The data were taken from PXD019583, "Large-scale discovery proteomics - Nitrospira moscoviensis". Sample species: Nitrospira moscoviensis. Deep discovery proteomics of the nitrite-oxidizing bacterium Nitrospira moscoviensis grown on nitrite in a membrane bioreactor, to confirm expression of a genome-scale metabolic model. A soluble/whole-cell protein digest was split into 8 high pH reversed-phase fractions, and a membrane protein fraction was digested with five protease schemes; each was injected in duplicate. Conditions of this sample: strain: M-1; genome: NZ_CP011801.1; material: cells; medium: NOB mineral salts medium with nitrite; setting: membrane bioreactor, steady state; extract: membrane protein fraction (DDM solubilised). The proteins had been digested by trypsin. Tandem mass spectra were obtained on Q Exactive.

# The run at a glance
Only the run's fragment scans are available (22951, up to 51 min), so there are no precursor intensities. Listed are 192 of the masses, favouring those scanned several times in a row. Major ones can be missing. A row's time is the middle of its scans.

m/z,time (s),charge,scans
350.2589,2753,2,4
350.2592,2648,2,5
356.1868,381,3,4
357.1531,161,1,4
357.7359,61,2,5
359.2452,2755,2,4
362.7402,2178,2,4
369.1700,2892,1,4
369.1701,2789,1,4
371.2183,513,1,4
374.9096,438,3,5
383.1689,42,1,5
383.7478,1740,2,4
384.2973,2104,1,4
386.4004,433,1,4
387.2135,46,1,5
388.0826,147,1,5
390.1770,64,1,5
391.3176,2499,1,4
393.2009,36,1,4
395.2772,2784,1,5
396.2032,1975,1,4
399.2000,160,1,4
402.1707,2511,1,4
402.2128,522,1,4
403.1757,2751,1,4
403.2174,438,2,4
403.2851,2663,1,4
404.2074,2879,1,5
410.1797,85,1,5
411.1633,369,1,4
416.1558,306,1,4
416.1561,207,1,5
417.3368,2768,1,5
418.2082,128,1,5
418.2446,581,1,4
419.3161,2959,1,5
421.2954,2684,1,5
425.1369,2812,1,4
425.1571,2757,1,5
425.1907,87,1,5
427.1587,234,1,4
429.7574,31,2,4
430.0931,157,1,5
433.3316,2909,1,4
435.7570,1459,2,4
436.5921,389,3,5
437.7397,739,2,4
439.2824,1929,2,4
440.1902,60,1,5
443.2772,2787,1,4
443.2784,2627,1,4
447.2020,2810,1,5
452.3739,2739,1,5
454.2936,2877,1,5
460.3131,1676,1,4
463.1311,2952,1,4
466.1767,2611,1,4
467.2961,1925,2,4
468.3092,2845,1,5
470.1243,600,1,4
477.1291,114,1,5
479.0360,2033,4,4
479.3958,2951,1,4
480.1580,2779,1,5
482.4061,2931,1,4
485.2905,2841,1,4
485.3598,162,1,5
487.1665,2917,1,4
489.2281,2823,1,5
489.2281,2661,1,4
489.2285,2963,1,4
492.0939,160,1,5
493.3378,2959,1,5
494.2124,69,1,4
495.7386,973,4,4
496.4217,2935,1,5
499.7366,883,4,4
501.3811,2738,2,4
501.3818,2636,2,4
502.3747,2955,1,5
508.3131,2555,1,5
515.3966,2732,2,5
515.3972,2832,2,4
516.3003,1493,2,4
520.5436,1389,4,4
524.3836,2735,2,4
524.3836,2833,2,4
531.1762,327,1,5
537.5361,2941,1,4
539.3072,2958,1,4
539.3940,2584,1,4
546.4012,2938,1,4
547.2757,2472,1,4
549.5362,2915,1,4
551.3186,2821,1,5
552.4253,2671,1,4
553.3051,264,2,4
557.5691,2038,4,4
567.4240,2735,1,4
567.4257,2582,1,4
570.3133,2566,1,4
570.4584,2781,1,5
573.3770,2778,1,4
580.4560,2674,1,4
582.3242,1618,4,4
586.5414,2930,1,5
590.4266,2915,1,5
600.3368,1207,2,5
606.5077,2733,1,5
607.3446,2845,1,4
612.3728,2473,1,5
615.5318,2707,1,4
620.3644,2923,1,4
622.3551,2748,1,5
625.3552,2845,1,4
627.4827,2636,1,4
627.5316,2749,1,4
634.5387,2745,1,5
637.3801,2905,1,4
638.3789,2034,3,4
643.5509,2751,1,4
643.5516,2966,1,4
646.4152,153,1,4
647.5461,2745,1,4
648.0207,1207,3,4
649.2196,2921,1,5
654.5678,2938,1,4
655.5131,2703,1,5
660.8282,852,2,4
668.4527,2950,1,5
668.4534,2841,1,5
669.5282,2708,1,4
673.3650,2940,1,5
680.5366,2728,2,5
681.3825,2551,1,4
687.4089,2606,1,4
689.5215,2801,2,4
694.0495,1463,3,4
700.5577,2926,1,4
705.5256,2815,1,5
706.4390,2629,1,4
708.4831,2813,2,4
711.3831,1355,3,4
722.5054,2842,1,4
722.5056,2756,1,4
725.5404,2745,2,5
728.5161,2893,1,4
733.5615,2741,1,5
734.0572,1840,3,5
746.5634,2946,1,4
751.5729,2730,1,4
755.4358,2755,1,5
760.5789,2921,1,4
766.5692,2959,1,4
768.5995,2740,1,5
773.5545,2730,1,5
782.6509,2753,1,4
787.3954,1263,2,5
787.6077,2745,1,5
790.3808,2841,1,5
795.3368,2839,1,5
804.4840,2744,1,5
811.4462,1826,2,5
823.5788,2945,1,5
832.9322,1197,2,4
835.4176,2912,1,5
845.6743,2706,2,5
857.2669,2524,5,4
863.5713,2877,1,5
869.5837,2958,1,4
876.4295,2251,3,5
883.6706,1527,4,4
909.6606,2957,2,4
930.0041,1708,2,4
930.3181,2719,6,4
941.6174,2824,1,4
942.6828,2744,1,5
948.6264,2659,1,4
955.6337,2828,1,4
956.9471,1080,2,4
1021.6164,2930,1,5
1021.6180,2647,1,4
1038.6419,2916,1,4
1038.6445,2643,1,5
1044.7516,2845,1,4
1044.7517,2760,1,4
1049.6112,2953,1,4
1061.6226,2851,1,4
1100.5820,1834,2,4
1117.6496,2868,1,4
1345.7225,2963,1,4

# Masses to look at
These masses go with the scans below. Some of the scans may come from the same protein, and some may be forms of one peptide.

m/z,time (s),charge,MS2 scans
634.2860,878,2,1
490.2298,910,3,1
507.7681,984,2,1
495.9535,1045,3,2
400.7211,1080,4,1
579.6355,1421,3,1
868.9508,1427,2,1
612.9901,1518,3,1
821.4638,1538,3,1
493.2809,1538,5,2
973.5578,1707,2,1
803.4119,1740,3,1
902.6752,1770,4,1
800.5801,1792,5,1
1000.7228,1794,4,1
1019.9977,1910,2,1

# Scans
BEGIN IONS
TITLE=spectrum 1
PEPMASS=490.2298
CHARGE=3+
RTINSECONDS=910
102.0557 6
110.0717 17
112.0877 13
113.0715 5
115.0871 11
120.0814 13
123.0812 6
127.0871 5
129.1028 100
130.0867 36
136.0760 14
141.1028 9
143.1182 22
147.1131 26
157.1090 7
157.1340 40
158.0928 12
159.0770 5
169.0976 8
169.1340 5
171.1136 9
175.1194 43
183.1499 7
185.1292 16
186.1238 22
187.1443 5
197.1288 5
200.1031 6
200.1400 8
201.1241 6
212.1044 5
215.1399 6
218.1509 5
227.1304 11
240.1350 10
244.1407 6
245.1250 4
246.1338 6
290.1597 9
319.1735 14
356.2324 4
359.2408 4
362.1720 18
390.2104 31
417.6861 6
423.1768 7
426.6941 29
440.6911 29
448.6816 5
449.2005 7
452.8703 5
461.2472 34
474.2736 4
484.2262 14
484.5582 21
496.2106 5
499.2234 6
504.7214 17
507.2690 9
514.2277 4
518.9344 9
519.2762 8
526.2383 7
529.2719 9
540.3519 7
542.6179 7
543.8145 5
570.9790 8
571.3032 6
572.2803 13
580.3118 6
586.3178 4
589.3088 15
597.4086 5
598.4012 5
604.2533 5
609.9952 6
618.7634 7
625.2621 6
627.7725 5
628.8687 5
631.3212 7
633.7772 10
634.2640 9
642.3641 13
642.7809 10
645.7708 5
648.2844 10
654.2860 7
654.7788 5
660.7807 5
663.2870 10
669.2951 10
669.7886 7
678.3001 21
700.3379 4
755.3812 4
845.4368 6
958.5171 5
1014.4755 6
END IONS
Candidate: YVPTEEEM(ox)NRGK
Reliability: 80%
Protein: Putative NHL repeat protein (NITMOv2_1342, A0A0K2G9Z7), if the peptide is right
Explained peaks: imm(E) (102.0557) | imm(R-NH3) (112.0877) | y1-H2O (129.1028) | y1-NH3 (130.0867) | imm(Y) (136.0760) | y1 (147.1131) | y2-H2O (186.1238) | b2-H2O (245.1250) | b4 (461.2472) | y4 (474.2736) | prec-H2O^3+ (484.2262) | prec-NH3^3+ (484.5582) | y8-NH3^2+ (496.2106) | y8^2+ (504.7214) | b5-H2O (572.2803)

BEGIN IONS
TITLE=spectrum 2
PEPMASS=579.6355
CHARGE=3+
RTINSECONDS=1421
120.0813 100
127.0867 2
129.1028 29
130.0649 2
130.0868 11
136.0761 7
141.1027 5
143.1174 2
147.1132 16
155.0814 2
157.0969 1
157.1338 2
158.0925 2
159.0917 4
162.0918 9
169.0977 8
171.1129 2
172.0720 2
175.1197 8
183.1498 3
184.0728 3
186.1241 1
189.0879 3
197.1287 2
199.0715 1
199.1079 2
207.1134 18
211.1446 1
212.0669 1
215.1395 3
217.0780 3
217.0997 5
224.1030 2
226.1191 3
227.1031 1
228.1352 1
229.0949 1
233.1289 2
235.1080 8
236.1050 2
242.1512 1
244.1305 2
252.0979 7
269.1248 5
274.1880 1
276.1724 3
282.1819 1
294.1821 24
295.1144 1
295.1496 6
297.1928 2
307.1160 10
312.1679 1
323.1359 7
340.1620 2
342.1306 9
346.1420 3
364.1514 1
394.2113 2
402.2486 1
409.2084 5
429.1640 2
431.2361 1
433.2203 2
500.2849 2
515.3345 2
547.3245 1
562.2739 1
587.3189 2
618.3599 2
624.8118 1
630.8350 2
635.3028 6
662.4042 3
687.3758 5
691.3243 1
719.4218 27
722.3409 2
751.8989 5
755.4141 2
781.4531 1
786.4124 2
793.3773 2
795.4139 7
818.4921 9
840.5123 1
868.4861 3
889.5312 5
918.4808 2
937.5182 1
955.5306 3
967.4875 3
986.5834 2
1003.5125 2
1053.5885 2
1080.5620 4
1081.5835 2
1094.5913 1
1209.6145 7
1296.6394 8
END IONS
Candidate: FSELTRPIASPEDFK
Reliability: 99%
Protein: Putative NHL repeat protein (NITMOv2_1342, A0A0K2G9Z7)
Explained peaks: imm(F) (120.0813) | y1-H2O (129.1028) | y1-NH3 (130.0868) | y1 (147.1132) | int PI-CO (183.1498) | int LT-H2O (197.1287) | int PE-CO (199.1079) | a2 (207.1134) | int PI (211.1446) | int LT (215.1395) | b2-H2O (217.0997) | int PE (227.1031) | b2 (235.1080) | y2-H2O (276.1724) | int PIA (282.1819) | y2 (294.1821) | int PED (342.1306) | b3-H2O (346.1420) | b3 (364.1514) | y3 (409.2084) | int SPED (429.1640) | int ELTR (500.2849) | y11^2+ (630.8350) | y5 (635.3028) | y12^2+ (687.3758) | y6 (722.3409) | y13^2+ (751.8989) | y14-H2O^2+ (786.4124) | y7 (793.3773) | y14^2+ (795.4139) | y9 (1003.5125)
Likely also present: NNPYSGWYHAATTVR, charge 3, m/z 579.61; its peaks: y1 (175.1197) | b2 (229.0949) | y2 (274.1880) | y5 (547.3245) | y6 (618.3599) | y7 (755.4141) | y8 (918.4808)

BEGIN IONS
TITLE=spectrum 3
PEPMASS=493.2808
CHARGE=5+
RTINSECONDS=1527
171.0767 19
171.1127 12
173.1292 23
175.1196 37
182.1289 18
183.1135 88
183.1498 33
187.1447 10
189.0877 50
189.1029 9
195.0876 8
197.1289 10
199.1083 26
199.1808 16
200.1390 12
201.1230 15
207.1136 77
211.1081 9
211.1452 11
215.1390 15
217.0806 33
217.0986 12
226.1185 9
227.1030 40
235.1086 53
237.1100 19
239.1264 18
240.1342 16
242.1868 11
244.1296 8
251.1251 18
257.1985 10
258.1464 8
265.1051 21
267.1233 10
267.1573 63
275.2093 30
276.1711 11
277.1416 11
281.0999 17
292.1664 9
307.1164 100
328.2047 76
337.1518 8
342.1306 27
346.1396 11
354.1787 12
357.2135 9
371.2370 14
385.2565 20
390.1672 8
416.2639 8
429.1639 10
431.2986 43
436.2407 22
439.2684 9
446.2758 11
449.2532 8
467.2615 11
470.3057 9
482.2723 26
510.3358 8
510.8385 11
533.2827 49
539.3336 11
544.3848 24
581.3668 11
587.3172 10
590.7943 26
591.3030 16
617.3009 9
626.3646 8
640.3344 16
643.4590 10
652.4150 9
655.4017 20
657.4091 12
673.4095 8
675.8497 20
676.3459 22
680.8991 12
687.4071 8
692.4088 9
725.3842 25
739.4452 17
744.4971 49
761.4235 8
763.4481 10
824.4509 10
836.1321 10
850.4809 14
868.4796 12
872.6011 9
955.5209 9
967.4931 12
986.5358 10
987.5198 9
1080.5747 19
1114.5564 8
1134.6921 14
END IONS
Against scan 2, this peptide measures about 725.48 Da heavier. Shared peaks include that scan's b2. Moved by the same mass: that scan's y1 to 872.6011 (y8 here), y3 to 1134.6921 (y10 here).
Candidate: FSELTRPIASPEDFKTVIGVKK
Reliability: 90%
Protein: Putative NHL repeat protein (NITMOv2_1342, A0A0K2G9Z7)
Explained peaks: a2 (207.1136) | b2-H2O (217.0986) | b2 (235.1086) | y2-H2O (257.1985) | y2 (275.2093) | b3-H2O (346.1396) | y4 (431.2986) | y9^2+ (510.3358) | y9^2+ iso1 (510.8385) | y5 (544.3848) | b17^3+ (640.3344) | y6 (643.4590) | y12^2+ (680.8991) | y7 (744.4971) | y8 (872.6011) | y10 (1134.6921)

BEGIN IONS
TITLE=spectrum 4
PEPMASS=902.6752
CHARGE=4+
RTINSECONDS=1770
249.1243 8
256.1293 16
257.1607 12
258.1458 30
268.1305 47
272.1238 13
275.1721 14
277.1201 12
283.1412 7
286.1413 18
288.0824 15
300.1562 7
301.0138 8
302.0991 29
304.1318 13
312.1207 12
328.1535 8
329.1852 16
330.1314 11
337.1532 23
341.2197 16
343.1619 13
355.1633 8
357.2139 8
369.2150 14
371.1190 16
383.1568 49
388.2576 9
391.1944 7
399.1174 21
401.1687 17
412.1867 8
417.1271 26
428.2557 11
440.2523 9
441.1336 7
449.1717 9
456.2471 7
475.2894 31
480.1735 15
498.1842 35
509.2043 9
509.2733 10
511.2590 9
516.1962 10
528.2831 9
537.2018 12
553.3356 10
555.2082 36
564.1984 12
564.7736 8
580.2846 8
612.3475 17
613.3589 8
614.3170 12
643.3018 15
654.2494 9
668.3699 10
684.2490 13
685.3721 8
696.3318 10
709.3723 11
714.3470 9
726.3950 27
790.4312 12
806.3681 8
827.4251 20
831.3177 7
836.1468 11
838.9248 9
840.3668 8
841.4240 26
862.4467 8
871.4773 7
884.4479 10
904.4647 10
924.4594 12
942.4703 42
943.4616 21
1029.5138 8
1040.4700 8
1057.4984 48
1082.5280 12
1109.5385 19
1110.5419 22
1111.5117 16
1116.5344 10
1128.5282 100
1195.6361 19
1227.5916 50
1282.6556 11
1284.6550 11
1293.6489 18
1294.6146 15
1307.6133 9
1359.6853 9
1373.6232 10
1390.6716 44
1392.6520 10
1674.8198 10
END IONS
Candidate: EGVDDGEFSSPTGIALDKDGNIYVADTDNHSIQK
Reliability: 90%
Protein: Putative NHL repeat protein (NITMOv2_1342, A0A0K2G9Z7)
Explained peaks: int EF-CO (249.1243) | int PTG (256.1293) | y2-H2O (257.1607) | a3 (258.1458) | b3-H2O (268.1305) | int GVD (272.1238) | y2 (275.1721) | int EF (277.1201) | b3 (286.1413) | int DDG (288.0824) | int ALD (300.1562) | int DGE (302.0991) | int SIQ (329.1852) | int VDD (330.1314) | int SPTG (343.1619) | int LDK (357.2139) | int PTGI (369.2150) | b4-H2O (383.1568) | y3 (388.2576) | b4 (401.1687) | int DDGE (417.1271) | int ALDK (428.2557) | int PTGIA (440.2523) | int DGEF (449.1717) | y4 (475.2894) | b5-H2O (498.1842) | b5 (516.1962) | int PTGIAL (553.3356) | b6-H2O (555.2082) | y10^2+ (564.7736) | y5 (612.3475) | b7-H2O (684.2490) | y6-NH3 (709.3723) | y6 (726.3950) | b8-H2O (831.3177) | y7 (841.4240) | y24^3+ (862.4467) | y8-H2O (924.4594) | y8 (942.4703) | y9-NH3 (1040.4700) | y9 (1057.4984) | y10-NH3 (1111.5117) | y10 (1128.5282) | y11 (1227.5916) | y24-NH3^2+ (1284.6550) | y12-NH3 (1373.6232) | y12 (1390.6716) | y15 (1674.8198)

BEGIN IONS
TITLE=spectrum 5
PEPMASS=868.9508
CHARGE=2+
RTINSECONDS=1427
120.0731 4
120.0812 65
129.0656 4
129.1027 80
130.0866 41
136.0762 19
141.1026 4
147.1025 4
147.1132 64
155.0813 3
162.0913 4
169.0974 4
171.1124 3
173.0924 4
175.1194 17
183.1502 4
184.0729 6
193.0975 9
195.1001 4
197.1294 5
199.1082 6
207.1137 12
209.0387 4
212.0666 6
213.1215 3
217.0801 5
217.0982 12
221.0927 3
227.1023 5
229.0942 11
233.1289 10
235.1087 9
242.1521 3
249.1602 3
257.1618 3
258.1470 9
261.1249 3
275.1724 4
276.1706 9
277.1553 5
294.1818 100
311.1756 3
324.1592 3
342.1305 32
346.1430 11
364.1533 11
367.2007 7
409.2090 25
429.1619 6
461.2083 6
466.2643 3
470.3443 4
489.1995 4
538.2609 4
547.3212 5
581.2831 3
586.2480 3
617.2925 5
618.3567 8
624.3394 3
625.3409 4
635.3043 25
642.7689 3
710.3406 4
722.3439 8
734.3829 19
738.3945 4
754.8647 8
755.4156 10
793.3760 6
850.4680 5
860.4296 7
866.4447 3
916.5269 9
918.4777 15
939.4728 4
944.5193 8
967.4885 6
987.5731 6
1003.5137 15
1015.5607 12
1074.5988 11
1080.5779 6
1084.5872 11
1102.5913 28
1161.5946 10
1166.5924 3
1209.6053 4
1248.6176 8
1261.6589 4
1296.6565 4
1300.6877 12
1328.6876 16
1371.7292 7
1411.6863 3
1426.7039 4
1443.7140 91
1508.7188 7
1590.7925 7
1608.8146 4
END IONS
The same neutral mass as scan 2, in a different charge state and at about the same time. The peaks in common include scan 2's b3, y1, y2, y3, y5, y6, y7 and y9.
Candidate: FSELTRPIASPEDFK
Reliability: 99%
Protein: Putative NHL repeat protein (NITMOv2_1342, A0A0K2G9Z7)
Explained peaks: imm(F) (120.0812) | y1-H2O (129.1027) | y1-NH3 (130.0866) | y1 (147.1132) | int PE-CO (199.1082) | a2 (207.1137) | b2-H2O (217.0982) | int PE (227.1023) | b2 (235.1087) | y2-H2O (276.1706) | y2-NH3 (277.1553) | y2 (294.1818) | int PED (342.1305) | b3-H2O (346.1430) | b3 (364.1533) | y3 (409.2090) | int SPED (429.1619) | int PIASP (466.2643) | int PEDF (489.1995) | y5-H2O (617.2925) | y5 (635.3043) | y6 (722.3439) | b6 (734.3829) | y7 (793.3760) | prec-NH3^2+ (860.4296) | a8 (916.5269) | b8 (944.5193) | y9 (1003.5137) | b9 (1015.5607) | a10 (1074.5988) | b10-H2O (1084.5872) | b10 (1102.5913) | a12 (1300.6877) | b12 (1328.6876) | b13 (1443.7140) | b14 (1590.7925)
Likely also present: NNPYSGWYHAATTVR, charge 2, m/z 868.91; its peaks: y1 (175.1194) | b2 (229.0942) | y5 (547.3212) | y6 (618.3567) | y7 (755.4156) | y8 (918.4777) | y11 (1248.6176) | y12 (1411.6863)

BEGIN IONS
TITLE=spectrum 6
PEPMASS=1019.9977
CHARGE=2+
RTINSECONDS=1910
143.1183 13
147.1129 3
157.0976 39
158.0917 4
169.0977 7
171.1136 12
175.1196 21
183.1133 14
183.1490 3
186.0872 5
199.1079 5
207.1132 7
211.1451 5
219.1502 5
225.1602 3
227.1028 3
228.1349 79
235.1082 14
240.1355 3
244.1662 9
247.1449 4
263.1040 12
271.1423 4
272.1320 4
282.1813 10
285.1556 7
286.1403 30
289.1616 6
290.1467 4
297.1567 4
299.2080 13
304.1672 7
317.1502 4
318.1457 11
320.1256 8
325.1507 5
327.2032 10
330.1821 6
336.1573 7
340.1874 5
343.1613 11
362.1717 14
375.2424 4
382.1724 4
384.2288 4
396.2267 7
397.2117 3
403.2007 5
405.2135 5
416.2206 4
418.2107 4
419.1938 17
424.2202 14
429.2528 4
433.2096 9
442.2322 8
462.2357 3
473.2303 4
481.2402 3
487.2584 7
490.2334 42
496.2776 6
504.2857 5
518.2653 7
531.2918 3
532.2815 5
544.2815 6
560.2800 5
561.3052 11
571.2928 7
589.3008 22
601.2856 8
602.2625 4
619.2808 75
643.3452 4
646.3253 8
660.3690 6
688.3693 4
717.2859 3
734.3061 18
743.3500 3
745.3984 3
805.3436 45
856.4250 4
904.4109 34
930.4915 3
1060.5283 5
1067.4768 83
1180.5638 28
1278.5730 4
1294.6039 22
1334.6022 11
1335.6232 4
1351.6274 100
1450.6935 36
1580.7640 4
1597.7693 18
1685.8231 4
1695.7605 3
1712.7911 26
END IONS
Candidate: GVAVDFVGNIYVADESNNR
Reliability: 99%
Protein: Putative NHL repeat protein (NITMOv2_1342, A0A0K2G9Z7)
Explained peaks: int VA-CO (143.1183) | b2 (157.0976) | y1-NH3 (158.0917) | int VA (171.1136) | y1 (175.1196) | int FV-CO (219.1502) | b3 (228.1349) | int DF-CO (235.1082) | int FV (247.1449) | int DF (263.1040) | int VGN (271.1423) | y2-NH3 (272.1320) | int GNI (285.1556) | int AVD (286.1403) | y2 (289.1616) | a4 (299.2080) | int FVG (304.1672) | b4 (327.2032) | int VDF (362.1717) | y3 (403.2007) | int FVGN (418.2107) | int DFVG (419.1938) | b5-H2O (424.2202) | int AVDF (433.2096) | b5 (442.2322) | y4 (490.2334) | a6 (561.3052) | b6-H2O (571.2928) | b6 (589.3008) | y5 (619.2808) | a7 (660.3690) | b7 (688.3693) | y6-NH3 (717.2859) | y6 (734.3061) | b8 (745.3984) | y7 (805.3436) | y8 (904.4109) | y9 (1067.4768) | y10 (1180.5638) | y11 (1294.6039) | y12-NH3 (1334.6022) | y12 (1351.6274) | y13 (1450.6935) | y14 (1597.7693) | y15-NH3 (1695.7605) | y15 (1712.7911)

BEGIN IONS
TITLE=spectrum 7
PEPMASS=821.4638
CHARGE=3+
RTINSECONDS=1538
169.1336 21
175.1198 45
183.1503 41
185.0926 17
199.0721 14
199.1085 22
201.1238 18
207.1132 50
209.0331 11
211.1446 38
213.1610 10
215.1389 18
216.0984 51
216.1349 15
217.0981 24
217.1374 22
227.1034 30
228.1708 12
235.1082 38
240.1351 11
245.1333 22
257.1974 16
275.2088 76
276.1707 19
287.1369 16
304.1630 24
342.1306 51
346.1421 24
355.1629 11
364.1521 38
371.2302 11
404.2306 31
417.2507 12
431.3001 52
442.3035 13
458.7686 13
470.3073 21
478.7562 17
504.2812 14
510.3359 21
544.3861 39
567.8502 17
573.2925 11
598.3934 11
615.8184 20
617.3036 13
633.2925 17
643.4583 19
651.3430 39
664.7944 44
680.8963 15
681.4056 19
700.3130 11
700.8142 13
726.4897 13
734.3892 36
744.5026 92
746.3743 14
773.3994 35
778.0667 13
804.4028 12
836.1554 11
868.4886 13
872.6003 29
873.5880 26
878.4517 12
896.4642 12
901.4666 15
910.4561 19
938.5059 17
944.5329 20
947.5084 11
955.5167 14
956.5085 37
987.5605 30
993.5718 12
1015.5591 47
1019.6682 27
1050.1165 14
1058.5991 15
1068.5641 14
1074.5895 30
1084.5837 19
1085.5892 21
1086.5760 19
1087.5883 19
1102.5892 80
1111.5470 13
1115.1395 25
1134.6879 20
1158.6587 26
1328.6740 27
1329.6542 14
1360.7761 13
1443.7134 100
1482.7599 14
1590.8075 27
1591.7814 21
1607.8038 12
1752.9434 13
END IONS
The same neutral mass as scan 3, in a different charge state and at about the same time. Shared peaks include scan 3's y4, y5, y6, y7, y8, y9^2+, y10 and y12^2+.
Candidate: FSELTRPIASPEDFKTVIGVKK
Reliability: 99%
Protein: Putative NHL repeat protein (NITMOv2_1342, A0A0K2G9Z7)
Explained peaks: int PI-CO (183.1503) | int SP (185.0926) | int PE-CO (199.1085) | int TV (201.1238) | a2 (207.1132) | int PI (211.1446) | int VI (213.1610) | int LT (215.1389) | b2-H2O (217.0981) | int PE (227.1034) | int VK (228.1708) | b2 (235.1082) | y2-H2O (257.1974) | y2 (275.2088) | int FK (276.1707) | int PED (342.1306) | b3-H2O (346.1421) | b3 (364.1521) | int TVIG (371.2302) | y4 (431.3001) | int KTVI (442.3035) | y9^2+ (510.3359) | y5 (544.3861) | y10^2+ (567.8502) | y6 (643.4583) | y12^2+ (680.8963) | y7-H2O (726.4897) | b6 (734.3892) | y7 (744.5026) | y8 (872.6003) | b16-H2O^2+ (901.4666) | b16^2+ (910.4561) | b8 (944.5329) | a9 (987.5605) | y18^2+ (993.5718) | b9 (1015.5591) | y9 (1019.6682) | y19^2+ (1050.1165) | b10-H2O (1084.5837) | b20-H2O^2+ (1085.5892) | b10 (1102.5892) | y10 (1134.6879) | b12 (1328.6740) | y12 (1360.7761) | b13 (1443.7134) | b14 (1590.8075)

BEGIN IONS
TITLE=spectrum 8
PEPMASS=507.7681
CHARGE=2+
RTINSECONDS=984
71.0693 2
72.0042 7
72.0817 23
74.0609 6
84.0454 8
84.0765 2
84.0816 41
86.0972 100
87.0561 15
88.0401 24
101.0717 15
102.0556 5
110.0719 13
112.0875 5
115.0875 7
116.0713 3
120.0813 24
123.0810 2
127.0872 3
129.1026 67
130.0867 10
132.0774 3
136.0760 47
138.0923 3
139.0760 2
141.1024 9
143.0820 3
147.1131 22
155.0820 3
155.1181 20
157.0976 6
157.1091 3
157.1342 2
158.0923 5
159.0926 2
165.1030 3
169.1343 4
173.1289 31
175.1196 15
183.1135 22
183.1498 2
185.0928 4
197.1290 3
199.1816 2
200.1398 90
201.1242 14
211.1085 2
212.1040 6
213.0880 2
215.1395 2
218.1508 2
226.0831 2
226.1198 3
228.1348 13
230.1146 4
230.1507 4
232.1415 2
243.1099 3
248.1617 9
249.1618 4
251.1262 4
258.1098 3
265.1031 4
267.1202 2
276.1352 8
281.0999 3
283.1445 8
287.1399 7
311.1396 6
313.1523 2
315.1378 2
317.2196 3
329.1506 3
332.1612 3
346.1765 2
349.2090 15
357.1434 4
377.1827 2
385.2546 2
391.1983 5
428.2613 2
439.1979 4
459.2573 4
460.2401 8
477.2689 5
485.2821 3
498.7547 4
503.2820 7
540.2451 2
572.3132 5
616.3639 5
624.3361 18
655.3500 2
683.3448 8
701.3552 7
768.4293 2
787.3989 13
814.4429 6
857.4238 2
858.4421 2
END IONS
Candidate: NLYFQTTK
Reliability: 99%
Protein: Putative NHL repeat protein (NITMOv2_1342, A0A0K2G9Z7)
Explained peaks: imm(T) (74.0609) | imm(Q-NH3) (84.0454) | imm(K-NH3) (84.0816) | imm(L/I) (86.0972) | a1 (87.0561) | imm(Q) (101.0717) | imm(F) (120.0813) | y1-H2O (129.1026) | y1-NH3 (130.0867) | imm(Y) (136.0760) | y1 (147.1131) | a2 (200.1398) | b2-NH3 (211.1085) | int QT-H2O (212.1040) | b2 (228.1348) | int QT (230.1146) | y2-H2O (230.1507) | y2 (248.1617) | int FQ (276.1352) | int YF-CO (283.1445) | int YF (311.1396) | y3 (349.2090) | int FQT (377.1827) | b3 (391.1983) | int YFQ (439.1979) | y4-H2O (459.2573) | y4-NH3 (460.2401) | y4 (477.2689) | int YFQT (540.2451) | y5 (624.3361) | y6 (787.3989)

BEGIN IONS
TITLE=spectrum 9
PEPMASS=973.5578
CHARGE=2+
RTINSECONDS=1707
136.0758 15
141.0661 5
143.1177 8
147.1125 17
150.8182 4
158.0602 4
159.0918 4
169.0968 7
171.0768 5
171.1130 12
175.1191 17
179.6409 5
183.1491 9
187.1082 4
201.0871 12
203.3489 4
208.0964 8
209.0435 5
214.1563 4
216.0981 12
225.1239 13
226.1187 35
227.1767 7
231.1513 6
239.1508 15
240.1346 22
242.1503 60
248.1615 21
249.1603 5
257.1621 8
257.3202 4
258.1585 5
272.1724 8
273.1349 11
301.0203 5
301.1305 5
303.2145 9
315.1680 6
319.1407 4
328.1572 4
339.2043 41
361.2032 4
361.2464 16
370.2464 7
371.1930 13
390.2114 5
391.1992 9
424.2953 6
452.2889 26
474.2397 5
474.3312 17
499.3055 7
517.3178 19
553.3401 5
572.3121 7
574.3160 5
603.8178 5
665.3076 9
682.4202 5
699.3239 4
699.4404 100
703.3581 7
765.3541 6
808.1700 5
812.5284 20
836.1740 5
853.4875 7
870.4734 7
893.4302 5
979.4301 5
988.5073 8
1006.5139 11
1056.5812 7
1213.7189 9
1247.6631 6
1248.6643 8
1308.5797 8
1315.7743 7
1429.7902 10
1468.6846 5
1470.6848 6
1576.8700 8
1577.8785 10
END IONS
Candidate: IQKFDTSTNVLPQLLTK
Reliability: 99%
Protein: Putative NHL repeat protein (NITMOv2_1342, A0A0K2G9Z7)
Explained peaks: y1 (147.1125) | a2 (214.1563) | b2-NH3 (225.1239) | b2 (242.1503) | y2 (248.1615) | int TNV (315.1680) | int LPQ (339.2043) | y3 (361.2464) | b3 (370.2464) | int KFD (391.1992) | int LPQL (452.2889) | y4 (474.3312) | b4-H2O (499.3055) | b4 (517.3178) | int PQLLT (553.3401) | y6-NH3 (682.4202) | y6 (699.4404) | y7 (812.5284) | y11 (1213.7189) | b11 (1247.6631) | b11 iso1 (1248.6643) | y13 (1429.7902) | y14 (1576.8700) | y14 iso1 (1577.8785)

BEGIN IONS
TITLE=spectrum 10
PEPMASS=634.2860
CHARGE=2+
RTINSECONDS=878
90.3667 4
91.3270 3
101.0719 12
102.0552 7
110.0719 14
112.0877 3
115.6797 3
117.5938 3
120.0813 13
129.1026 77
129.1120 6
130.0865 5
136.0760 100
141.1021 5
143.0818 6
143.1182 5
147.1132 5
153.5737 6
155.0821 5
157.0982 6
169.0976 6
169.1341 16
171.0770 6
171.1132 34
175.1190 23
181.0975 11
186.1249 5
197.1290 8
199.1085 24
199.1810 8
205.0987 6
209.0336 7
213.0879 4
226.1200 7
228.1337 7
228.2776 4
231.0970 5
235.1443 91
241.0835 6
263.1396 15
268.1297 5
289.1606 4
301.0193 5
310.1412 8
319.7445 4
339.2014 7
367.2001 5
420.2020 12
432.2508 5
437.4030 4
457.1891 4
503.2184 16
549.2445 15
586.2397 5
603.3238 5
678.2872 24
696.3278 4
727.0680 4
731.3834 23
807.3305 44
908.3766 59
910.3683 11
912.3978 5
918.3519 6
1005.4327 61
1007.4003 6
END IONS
Candidate: YVPTEEEMNR
Reliability: 99%
Protein: Putative NHL repeat protein (NITMOv2_1342, A0A0K2G9Z7)
Explained peaks: imm(E) (102.0552) | imm(R-NH3) (112.0877) | imm(R) (129.1120) | imm(Y) (136.0760) | int VP-CO (169.1341) | int PT-CO (171.1132) | y1 (175.1190) | int PT-H2O (181.0975) | int VP (197.1290) | int PT (199.1085) | int TE-H2O (213.0879) | int TE (231.0970) | a2 (235.1443) | b2 (263.1396) | y2 (289.1606) | y3 (420.2020) | int PTEE (457.1891) | y8^2+ (503.2184) | y4 (549.2445) | y5 (678.2872) | y6 (807.3305) | y7 (908.3766) | y8 (1005.4327)

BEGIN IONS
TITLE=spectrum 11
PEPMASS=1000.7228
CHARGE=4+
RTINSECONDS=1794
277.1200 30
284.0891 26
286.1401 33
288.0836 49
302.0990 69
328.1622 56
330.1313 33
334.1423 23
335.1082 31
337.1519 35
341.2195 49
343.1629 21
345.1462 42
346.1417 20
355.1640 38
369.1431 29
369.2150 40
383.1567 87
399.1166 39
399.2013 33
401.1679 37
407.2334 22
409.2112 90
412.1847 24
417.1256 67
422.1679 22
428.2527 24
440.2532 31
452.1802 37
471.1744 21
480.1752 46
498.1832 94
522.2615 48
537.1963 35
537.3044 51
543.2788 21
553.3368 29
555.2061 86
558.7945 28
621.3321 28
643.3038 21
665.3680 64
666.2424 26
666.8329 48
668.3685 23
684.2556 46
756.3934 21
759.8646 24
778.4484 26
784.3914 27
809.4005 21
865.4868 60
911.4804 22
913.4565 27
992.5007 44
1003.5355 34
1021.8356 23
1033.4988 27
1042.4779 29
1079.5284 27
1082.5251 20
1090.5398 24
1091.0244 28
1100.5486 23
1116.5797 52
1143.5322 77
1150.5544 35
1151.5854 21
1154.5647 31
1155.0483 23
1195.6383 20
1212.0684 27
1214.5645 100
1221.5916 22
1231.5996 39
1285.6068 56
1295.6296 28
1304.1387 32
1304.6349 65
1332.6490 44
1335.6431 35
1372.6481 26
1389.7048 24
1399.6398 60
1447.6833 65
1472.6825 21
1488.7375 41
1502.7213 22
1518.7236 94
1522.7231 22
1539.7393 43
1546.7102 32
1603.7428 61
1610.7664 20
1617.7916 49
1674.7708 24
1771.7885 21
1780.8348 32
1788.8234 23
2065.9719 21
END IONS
Candidate: EGVDDGEFSSPTGIALDKDGN(deam)IYVADTDNHSIQKFDK selected as M+1
Reliability: 85%
Other possibilities: EGVDDGEFSSPTGIALDKDGNIYVADTDNHSIQKFDK selected as M+2 5%
Protein: Putative NHL repeat protein (NITMOv2_1342, A0A0K2G9Z7)
Explained peaks, assuming the first: int EF (277.1200) | int DGE-H2O (284.0891) | b3 (286.1401) | int DDG (288.0836) | int DGE (302.0990) | int VDD (330.1313) | int GEF (334.1423) | int SPTG (343.1629) | int PTGI (369.2150) | b4-H2O (383.1567) | b4 (401.1679) | y3 (409.2112) | int DDGE (417.1256) | int ALDK (428.2527) | int PTGIA (440.2532) | b5-H2O (498.1832) | y4 (537.3044) | int PTGIAL (553.3368) | b6-H2O (555.2061) | y9^2+ (558.7945) | y5 (665.3680) | y11^2+ (666.8329) | b7-H2O (684.2556) | y13^2+ (759.8646) | y6 (778.4484) | y14^2+ (809.4005) | y7 (865.4868) | y28^3+ (1021.8356) | y18^2+ (1033.4988) | y9 (1116.5797) | y20^2+ (1155.0483) | y10 (1231.5996) | y23-H2O^2+ (1295.6296) | y23^2+ (1304.6349) | y11 (1332.6490) | y12 (1447.6833) | y27^2+ (1488.7375) | y13 (1518.7236) | y14 (1617.7916) | y18 (2065.9719)

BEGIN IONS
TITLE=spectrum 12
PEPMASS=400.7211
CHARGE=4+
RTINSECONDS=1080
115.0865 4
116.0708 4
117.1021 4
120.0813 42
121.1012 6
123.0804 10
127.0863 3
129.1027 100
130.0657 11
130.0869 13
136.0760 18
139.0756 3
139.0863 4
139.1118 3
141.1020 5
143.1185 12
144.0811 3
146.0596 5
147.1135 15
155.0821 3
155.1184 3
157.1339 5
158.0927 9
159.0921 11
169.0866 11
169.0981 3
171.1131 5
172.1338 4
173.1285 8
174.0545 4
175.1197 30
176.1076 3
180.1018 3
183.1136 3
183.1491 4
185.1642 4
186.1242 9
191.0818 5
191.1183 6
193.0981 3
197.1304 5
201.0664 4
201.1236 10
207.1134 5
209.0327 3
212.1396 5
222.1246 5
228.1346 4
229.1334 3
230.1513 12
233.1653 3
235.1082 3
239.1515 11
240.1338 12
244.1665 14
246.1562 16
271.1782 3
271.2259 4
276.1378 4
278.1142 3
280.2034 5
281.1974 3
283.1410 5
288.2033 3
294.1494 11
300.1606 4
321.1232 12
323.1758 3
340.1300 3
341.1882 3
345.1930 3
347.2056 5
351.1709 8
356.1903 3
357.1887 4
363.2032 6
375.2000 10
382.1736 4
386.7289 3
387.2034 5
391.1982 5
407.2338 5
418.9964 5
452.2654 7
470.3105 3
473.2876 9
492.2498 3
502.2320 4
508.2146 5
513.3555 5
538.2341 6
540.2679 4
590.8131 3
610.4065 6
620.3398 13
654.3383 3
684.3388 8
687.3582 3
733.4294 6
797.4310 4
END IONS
Candidate: VQKFDGKLGGYLM(ox)K
Reliability: 90%
Protein: Putative NHL repeat protein (NITMOv2_1342, A0A0K2G9Z7)
Explained peaks: imm(F) (120.0813) | y1-H2O (129.1027) | y1-NH3 (130.0869) | imm(Y) (136.0760) | y1 (147.1135) | b2 (228.1346) | y2-CH4SO (230.1513) | y2-H2O (276.1378) | y2 (294.1494) | y3 (407.2338) | y6-CH4SO (620.3398) | y6 (684.3388) | y7-CH4SO (733.4294) | y7 (797.4310)

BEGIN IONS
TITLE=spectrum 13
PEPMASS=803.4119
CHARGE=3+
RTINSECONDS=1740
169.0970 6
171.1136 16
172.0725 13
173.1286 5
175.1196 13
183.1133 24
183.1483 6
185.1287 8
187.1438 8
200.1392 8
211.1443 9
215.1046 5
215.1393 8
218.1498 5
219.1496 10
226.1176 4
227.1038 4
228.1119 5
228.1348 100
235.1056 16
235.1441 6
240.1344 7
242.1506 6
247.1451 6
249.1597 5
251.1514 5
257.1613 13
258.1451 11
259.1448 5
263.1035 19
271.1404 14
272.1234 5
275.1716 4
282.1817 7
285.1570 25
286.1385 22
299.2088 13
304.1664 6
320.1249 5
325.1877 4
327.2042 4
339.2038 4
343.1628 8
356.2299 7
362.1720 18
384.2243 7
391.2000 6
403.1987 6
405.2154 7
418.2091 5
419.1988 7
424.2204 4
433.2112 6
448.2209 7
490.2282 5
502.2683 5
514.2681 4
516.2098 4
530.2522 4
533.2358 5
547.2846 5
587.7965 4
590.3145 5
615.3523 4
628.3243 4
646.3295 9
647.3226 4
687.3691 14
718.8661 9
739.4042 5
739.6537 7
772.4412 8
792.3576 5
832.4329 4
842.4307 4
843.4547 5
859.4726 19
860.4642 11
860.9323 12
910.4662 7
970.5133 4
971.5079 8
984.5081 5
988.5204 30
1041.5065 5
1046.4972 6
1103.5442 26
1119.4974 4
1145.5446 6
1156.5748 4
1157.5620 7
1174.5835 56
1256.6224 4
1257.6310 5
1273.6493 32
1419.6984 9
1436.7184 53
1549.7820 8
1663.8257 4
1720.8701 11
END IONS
Compared with scan 6, the neutral mass is about 369.23 Da heavier. Recurring here: that scan's b3 and b4. Moved by the same mass: scan 6's y3 to 772.4412 (y6 here), y4 to 859.4726 (y7 here), y5 to 988.5204 (y8 here), y6 to 1103.5442 (y9 here), y7 to 1174.5835 (y10 here).
Candidate: GVAVDFVGNIYVADESNNRIQK
Reliability: 99%
Protein: Putative NHL repeat protein (NITMOv2_1342, A0A0K2G9Z7)
Explained peaks: int VA (171.1136) | int GN (172.0725) | a3 (200.1392) | int VD (215.1046) | int FV-CO (219.1496) | b3 (228.1348) | int IQ (242.1506) | int FV (247.1451) | y2-H2O (257.1613) | y2-NH3 (258.1451) | int DF (263.1035) | int VGN (271.1404) | y2 (275.1716) | int GNI (285.1570) | int AVD (286.1385) | a4 (299.2088) | int FVG (304.1664) | b4 (327.2042) | int VDF (362.1720) | int VGNI (384.2243) | int NIY (391.2000) | int FVGN (418.2091) | b5-H2O (424.2204) | int AVDF (433.2112) | int GNIY (448.2209) | y10^2+ (587.7965) | y11-H2O^2+ (628.3243) | y12^2+ (718.8661) | y6 (772.4412) | y14^2+ (832.4329) | y7 (859.4726) | y15^2+ (860.9323) | y16^2+ (910.4662) | y8-H2O (970.5133) | y8-NH3 (971.5079) | y8 (988.5204) | y18^2+ (1041.5065) | y9 (1103.5442) | y10-H2O (1156.5748) | y10-NH3 (1157.5620) | y10 (1174.5835) | y11-NH3 (1256.6224) | y11-NH3 iso1 (1257.6310) | y11 (1273.6493) | y12-NH3 (1419.6984) | y12 (1436.7184) | b15 (1549.7820) | y14 (1663.8257) | y15 (1720.8701)

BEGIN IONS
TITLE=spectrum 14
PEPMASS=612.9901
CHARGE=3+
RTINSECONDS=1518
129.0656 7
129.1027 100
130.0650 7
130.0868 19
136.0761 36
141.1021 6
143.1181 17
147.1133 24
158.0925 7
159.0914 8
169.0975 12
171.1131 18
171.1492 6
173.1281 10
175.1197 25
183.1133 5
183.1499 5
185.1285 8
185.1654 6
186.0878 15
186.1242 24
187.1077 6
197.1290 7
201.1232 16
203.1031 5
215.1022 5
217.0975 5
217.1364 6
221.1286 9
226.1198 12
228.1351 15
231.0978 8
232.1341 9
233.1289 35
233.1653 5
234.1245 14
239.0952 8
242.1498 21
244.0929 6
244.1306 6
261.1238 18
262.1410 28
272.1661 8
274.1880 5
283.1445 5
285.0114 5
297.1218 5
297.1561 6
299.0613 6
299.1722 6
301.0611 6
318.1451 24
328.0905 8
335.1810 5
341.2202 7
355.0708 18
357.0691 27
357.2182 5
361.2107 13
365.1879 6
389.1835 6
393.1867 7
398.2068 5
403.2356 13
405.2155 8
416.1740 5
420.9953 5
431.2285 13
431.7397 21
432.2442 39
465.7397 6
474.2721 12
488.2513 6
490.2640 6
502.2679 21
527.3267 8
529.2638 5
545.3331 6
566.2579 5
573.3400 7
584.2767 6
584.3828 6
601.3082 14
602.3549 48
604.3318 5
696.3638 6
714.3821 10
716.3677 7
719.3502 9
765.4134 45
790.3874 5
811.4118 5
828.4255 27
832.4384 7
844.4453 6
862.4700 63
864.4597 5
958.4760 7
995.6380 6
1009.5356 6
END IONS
Candidate: GKTEGQLNFPYGIAVDK
Reliability: 99%
Protein: Putative NHL repeat protein (NITMOv2_1342, A0A0K2G9Z7)
Explained peaks: y1-H2O (129.1027) | y1-NH3 (130.0868) | imm(Y) (136.0761) | y1 (147.1133) | b2-NH3 (169.0975) | b2 (186.1242) | int GIA (242.1498) | y2-H2O (244.1306) | y2 (262.1410) | int GQL (299.1722) | int PYG (318.1451) | int GIAV (341.2202) | y3 (361.2107) | b4-H2O (398.2068) | int YGIA (405.2155) | int PYGI (431.2285) | y8^2+ (431.7397) | y4 (432.2442) | b9^2+ (488.2513) | int PYGIA (502.2679) | y5-H2O (527.3267) | y5 (545.3331) | b6-NH3 (584.2767) | y6 (602.3549) | b7-H2O (696.3638) | b7 (714.3821) | y7 (765.4134) | b8 (828.4255) | y8 (862.4700) | b9-NH3 (958.4760) | y9 (1009.5356)

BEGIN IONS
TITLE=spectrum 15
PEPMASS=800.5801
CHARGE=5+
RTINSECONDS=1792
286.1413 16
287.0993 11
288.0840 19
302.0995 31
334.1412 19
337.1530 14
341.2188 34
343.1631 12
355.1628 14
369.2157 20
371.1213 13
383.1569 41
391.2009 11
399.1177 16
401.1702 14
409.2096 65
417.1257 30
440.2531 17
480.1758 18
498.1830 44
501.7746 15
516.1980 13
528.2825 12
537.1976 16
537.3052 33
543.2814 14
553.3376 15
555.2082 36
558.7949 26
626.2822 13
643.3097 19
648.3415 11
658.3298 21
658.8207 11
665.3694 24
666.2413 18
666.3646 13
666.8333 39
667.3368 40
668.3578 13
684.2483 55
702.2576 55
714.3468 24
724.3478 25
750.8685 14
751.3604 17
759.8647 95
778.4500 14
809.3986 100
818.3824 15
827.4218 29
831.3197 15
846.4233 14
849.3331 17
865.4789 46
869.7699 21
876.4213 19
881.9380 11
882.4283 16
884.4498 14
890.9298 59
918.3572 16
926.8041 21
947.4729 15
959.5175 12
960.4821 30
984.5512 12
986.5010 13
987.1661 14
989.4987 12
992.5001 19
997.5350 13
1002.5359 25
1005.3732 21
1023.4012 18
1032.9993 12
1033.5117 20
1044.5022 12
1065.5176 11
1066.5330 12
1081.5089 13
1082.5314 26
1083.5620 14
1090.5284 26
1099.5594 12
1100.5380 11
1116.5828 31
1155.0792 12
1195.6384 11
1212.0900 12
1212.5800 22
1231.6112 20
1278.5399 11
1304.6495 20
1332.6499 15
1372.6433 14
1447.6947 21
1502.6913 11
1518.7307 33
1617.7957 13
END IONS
Candidate: EGVDDGEFSSPTGIALDKDGNIYVADTDNHSIQKFDK selected as M+1
Reliability: 85%
Other possibilities: EGVDDGEFSSPTGIALDKDGN(deam)IYVADTDNHSIQKFDK 10%
Protein: Putative NHL repeat protein (NITMOv2_1342, A0A0K2G9Z7)
Explained peaks, assuming the first: b3 (286.1413) | int DGN (287.0993) | int DDG (288.0840) | int DGE (302.0995) | int GEF (334.1412) | int SPTG (343.1631) | int PTGI (369.2157) | b4-H2O (383.1569) | y3-H2O (391.2009) | b4 (401.1702) | y3 (409.2096) | int DDGE (417.1257) | int PTGIA (440.2531) | b5-H2O (498.1830) | y8^2+ (501.7746) | b5 (516.1980) | y4 (537.3052) | int PTGIAL (553.3376) | b6-H2O (555.2082) | y9^2+ (558.7949) | y5-NH3 (648.3415) | y11-NH3^2+ (658.3298) | y5 (665.3694) | y11^2+ (666.8333) | y11^2+ iso1 (667.3368) | b7-H2O (684.2483) | b7 (702.2576) | y12^2+ (724.3478) | y13-H2O^2+ (750.8685) | y13-NH3^2+ (751.3604) | y13^2+ (759.8647) | y6 (778.4500) | y14^2+ (809.3986) | b8-H2O (831.3197) | b8 (849.3331) | y7 (865.4789) | y23^3+ (869.7699) | y15-H2O^2+ (881.9380) | y15-NH3^2+ (882.4283) | y15^2+ (890.9298) | b9-H2O (918.3572) | y16^2+ (947.4729) | y27^3+ (992.5001) | y8 (1002.5359) | b10-H2O (1005.3732) | b10 (1023.4012) | y18^2+ (1032.9993) | y19-H2O^2+ (1081.5089) | y19^2+ (1090.5284) | y30^3+ (1099.5594) | y9 (1116.5828) | y21^2+ (1212.0900) | y10 (1231.6112) | y11 (1332.6499) | y12 (1447.6947) | y13 (1518.7307) | y14 (1617.7957)

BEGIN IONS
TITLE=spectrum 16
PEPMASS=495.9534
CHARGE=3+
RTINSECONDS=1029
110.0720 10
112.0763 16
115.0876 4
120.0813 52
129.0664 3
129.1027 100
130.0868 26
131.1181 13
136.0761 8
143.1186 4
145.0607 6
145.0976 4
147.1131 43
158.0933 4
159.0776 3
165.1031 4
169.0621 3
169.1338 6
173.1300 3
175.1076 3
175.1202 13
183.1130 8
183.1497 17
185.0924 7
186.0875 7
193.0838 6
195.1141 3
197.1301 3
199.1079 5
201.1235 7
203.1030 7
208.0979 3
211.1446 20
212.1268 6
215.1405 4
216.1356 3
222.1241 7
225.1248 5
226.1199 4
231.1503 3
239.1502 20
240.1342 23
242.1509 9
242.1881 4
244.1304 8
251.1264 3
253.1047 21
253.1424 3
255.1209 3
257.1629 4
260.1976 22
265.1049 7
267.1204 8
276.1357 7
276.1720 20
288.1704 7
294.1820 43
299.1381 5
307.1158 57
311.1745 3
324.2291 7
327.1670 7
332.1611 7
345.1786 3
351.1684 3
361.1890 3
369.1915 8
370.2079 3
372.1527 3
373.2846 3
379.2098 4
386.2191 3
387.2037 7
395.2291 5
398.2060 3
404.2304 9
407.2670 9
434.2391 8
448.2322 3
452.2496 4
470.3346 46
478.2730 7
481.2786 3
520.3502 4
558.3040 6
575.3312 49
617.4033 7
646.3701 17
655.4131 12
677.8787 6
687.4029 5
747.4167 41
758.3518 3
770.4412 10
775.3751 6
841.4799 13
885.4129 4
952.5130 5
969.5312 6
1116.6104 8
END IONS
Candidate: IQKFQADGQPLLK
Reliability: 99%
Protein: Putative NHL repeat protein (NITMOv2_1342, A0A0K2G9Z7)
Explained peaks: imm(F) (120.0813) | y1-H2O (129.1027) | y1-NH3 (130.0868) | y1 (147.1131) | b2-NH3 (225.1248) | b2 (242.1509) | y2-H2O (242.1881) | y2 (260.1976) | int PLL (324.2291) | int QADG (372.1527) | y3 (373.2846) | int QKF (404.2304) | y4 (470.3346) | y6 (655.4131) | y12-H2O^2+ (677.8787) | y7 (770.4412) | y8 (841.4799) | y9-NH3 (952.5130) | y9 (969.5312) | y10 (1116.6104)
Likely also present: SGVTAPVGFR, charge 2, m/z 495.77; its peaks: b2 (145.0607) | y1 (175.1202) | b3 (244.1304) | b4 (345.1786) | y3 (379.2098) | y5 (575.3312) | y6 (646.3701) | y7 (747.4167)

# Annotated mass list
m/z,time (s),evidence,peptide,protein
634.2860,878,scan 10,YVPTEEEMNR,Putative NHL repeat protein (A0A0K2G9Z7)
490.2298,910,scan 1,YVPTEEEM(ox)NRGK (uncertain),"Putative NHL repeat protein (A0A0K2G9Z7), if the peptide is right"
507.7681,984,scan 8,NLYFQTTK,Putative NHL repeat protein (A0A0K2G9Z7)
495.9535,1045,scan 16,IQKFQADGQPLLK,Putative NHL repeat protein (A0A0K2G9Z7)
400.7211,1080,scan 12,VQKFDGKLGGYLM(ox)K,Putative NHL repeat protein (A0A0K2G9Z7)
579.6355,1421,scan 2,FSELTRPIASPEDFK,Putative NHL repeat protein (A0A0K2G9Z7)
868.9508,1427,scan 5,FSELTRPIASPEDFK,Putative NHL repeat protein (A0A0K2G9Z7)
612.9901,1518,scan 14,GKTEGQLNFPYGIAVDK,Putative NHL repeat protein (A0A0K2G9Z7)
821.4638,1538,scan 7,FSELTRPIASPEDFKTVIGVKK,Putative NHL repeat protein (A0A0K2G9Z7)
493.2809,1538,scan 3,FSELTRPIASPEDFKTVIGVKK,Putative NHL repeat protein (A0A0K2G9Z7)
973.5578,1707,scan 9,IQKFDTSTNVLPQLLTK,Putative NHL repeat protein (A0A0K2G9Z7)
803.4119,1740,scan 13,GVAVDFVGNIYVADESNNRIQK,Putative NHL repeat protein (A0A0K2G9Z7)
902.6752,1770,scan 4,EGVDDGEFSSPTGIALDKDGNIYVADTDNHSIQK,Putative NHL repeat protein (A0A0K2G9Z7)
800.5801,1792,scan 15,EGVDDGEFSSPTGIALDKDGNIYVADTDNHSIQKFDK selected as M+1,Putative NHL repeat protein (A0A0K2G9Z7)
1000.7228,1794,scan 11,EGVDDGEFSSPTGIALDKDGN(deam)IYVADTDNHSIQKFDK selected as M+1,Putative NHL repeat protein (A0A0K2G9Z7)
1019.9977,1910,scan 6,GVAVDFVGNIYVADESNNR,Putative NHL repeat protein (A0A0K2G9Z7)

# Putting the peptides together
- Scans 2, 3, 4, 5, 6, 7, 8, 9, 10, 11, 12, 13, 14, 15 and 16: 12 peptides of Putative NHL repeat protein (NITMOv2_1342, A0A0K2G9Z7). These scans cover residues 69-76, 82-103, 162-198, 293-305, 321-342, 404-420, 437-446, 752-765 and 849-865 of its 989 residues. Scan 1 may belong here too.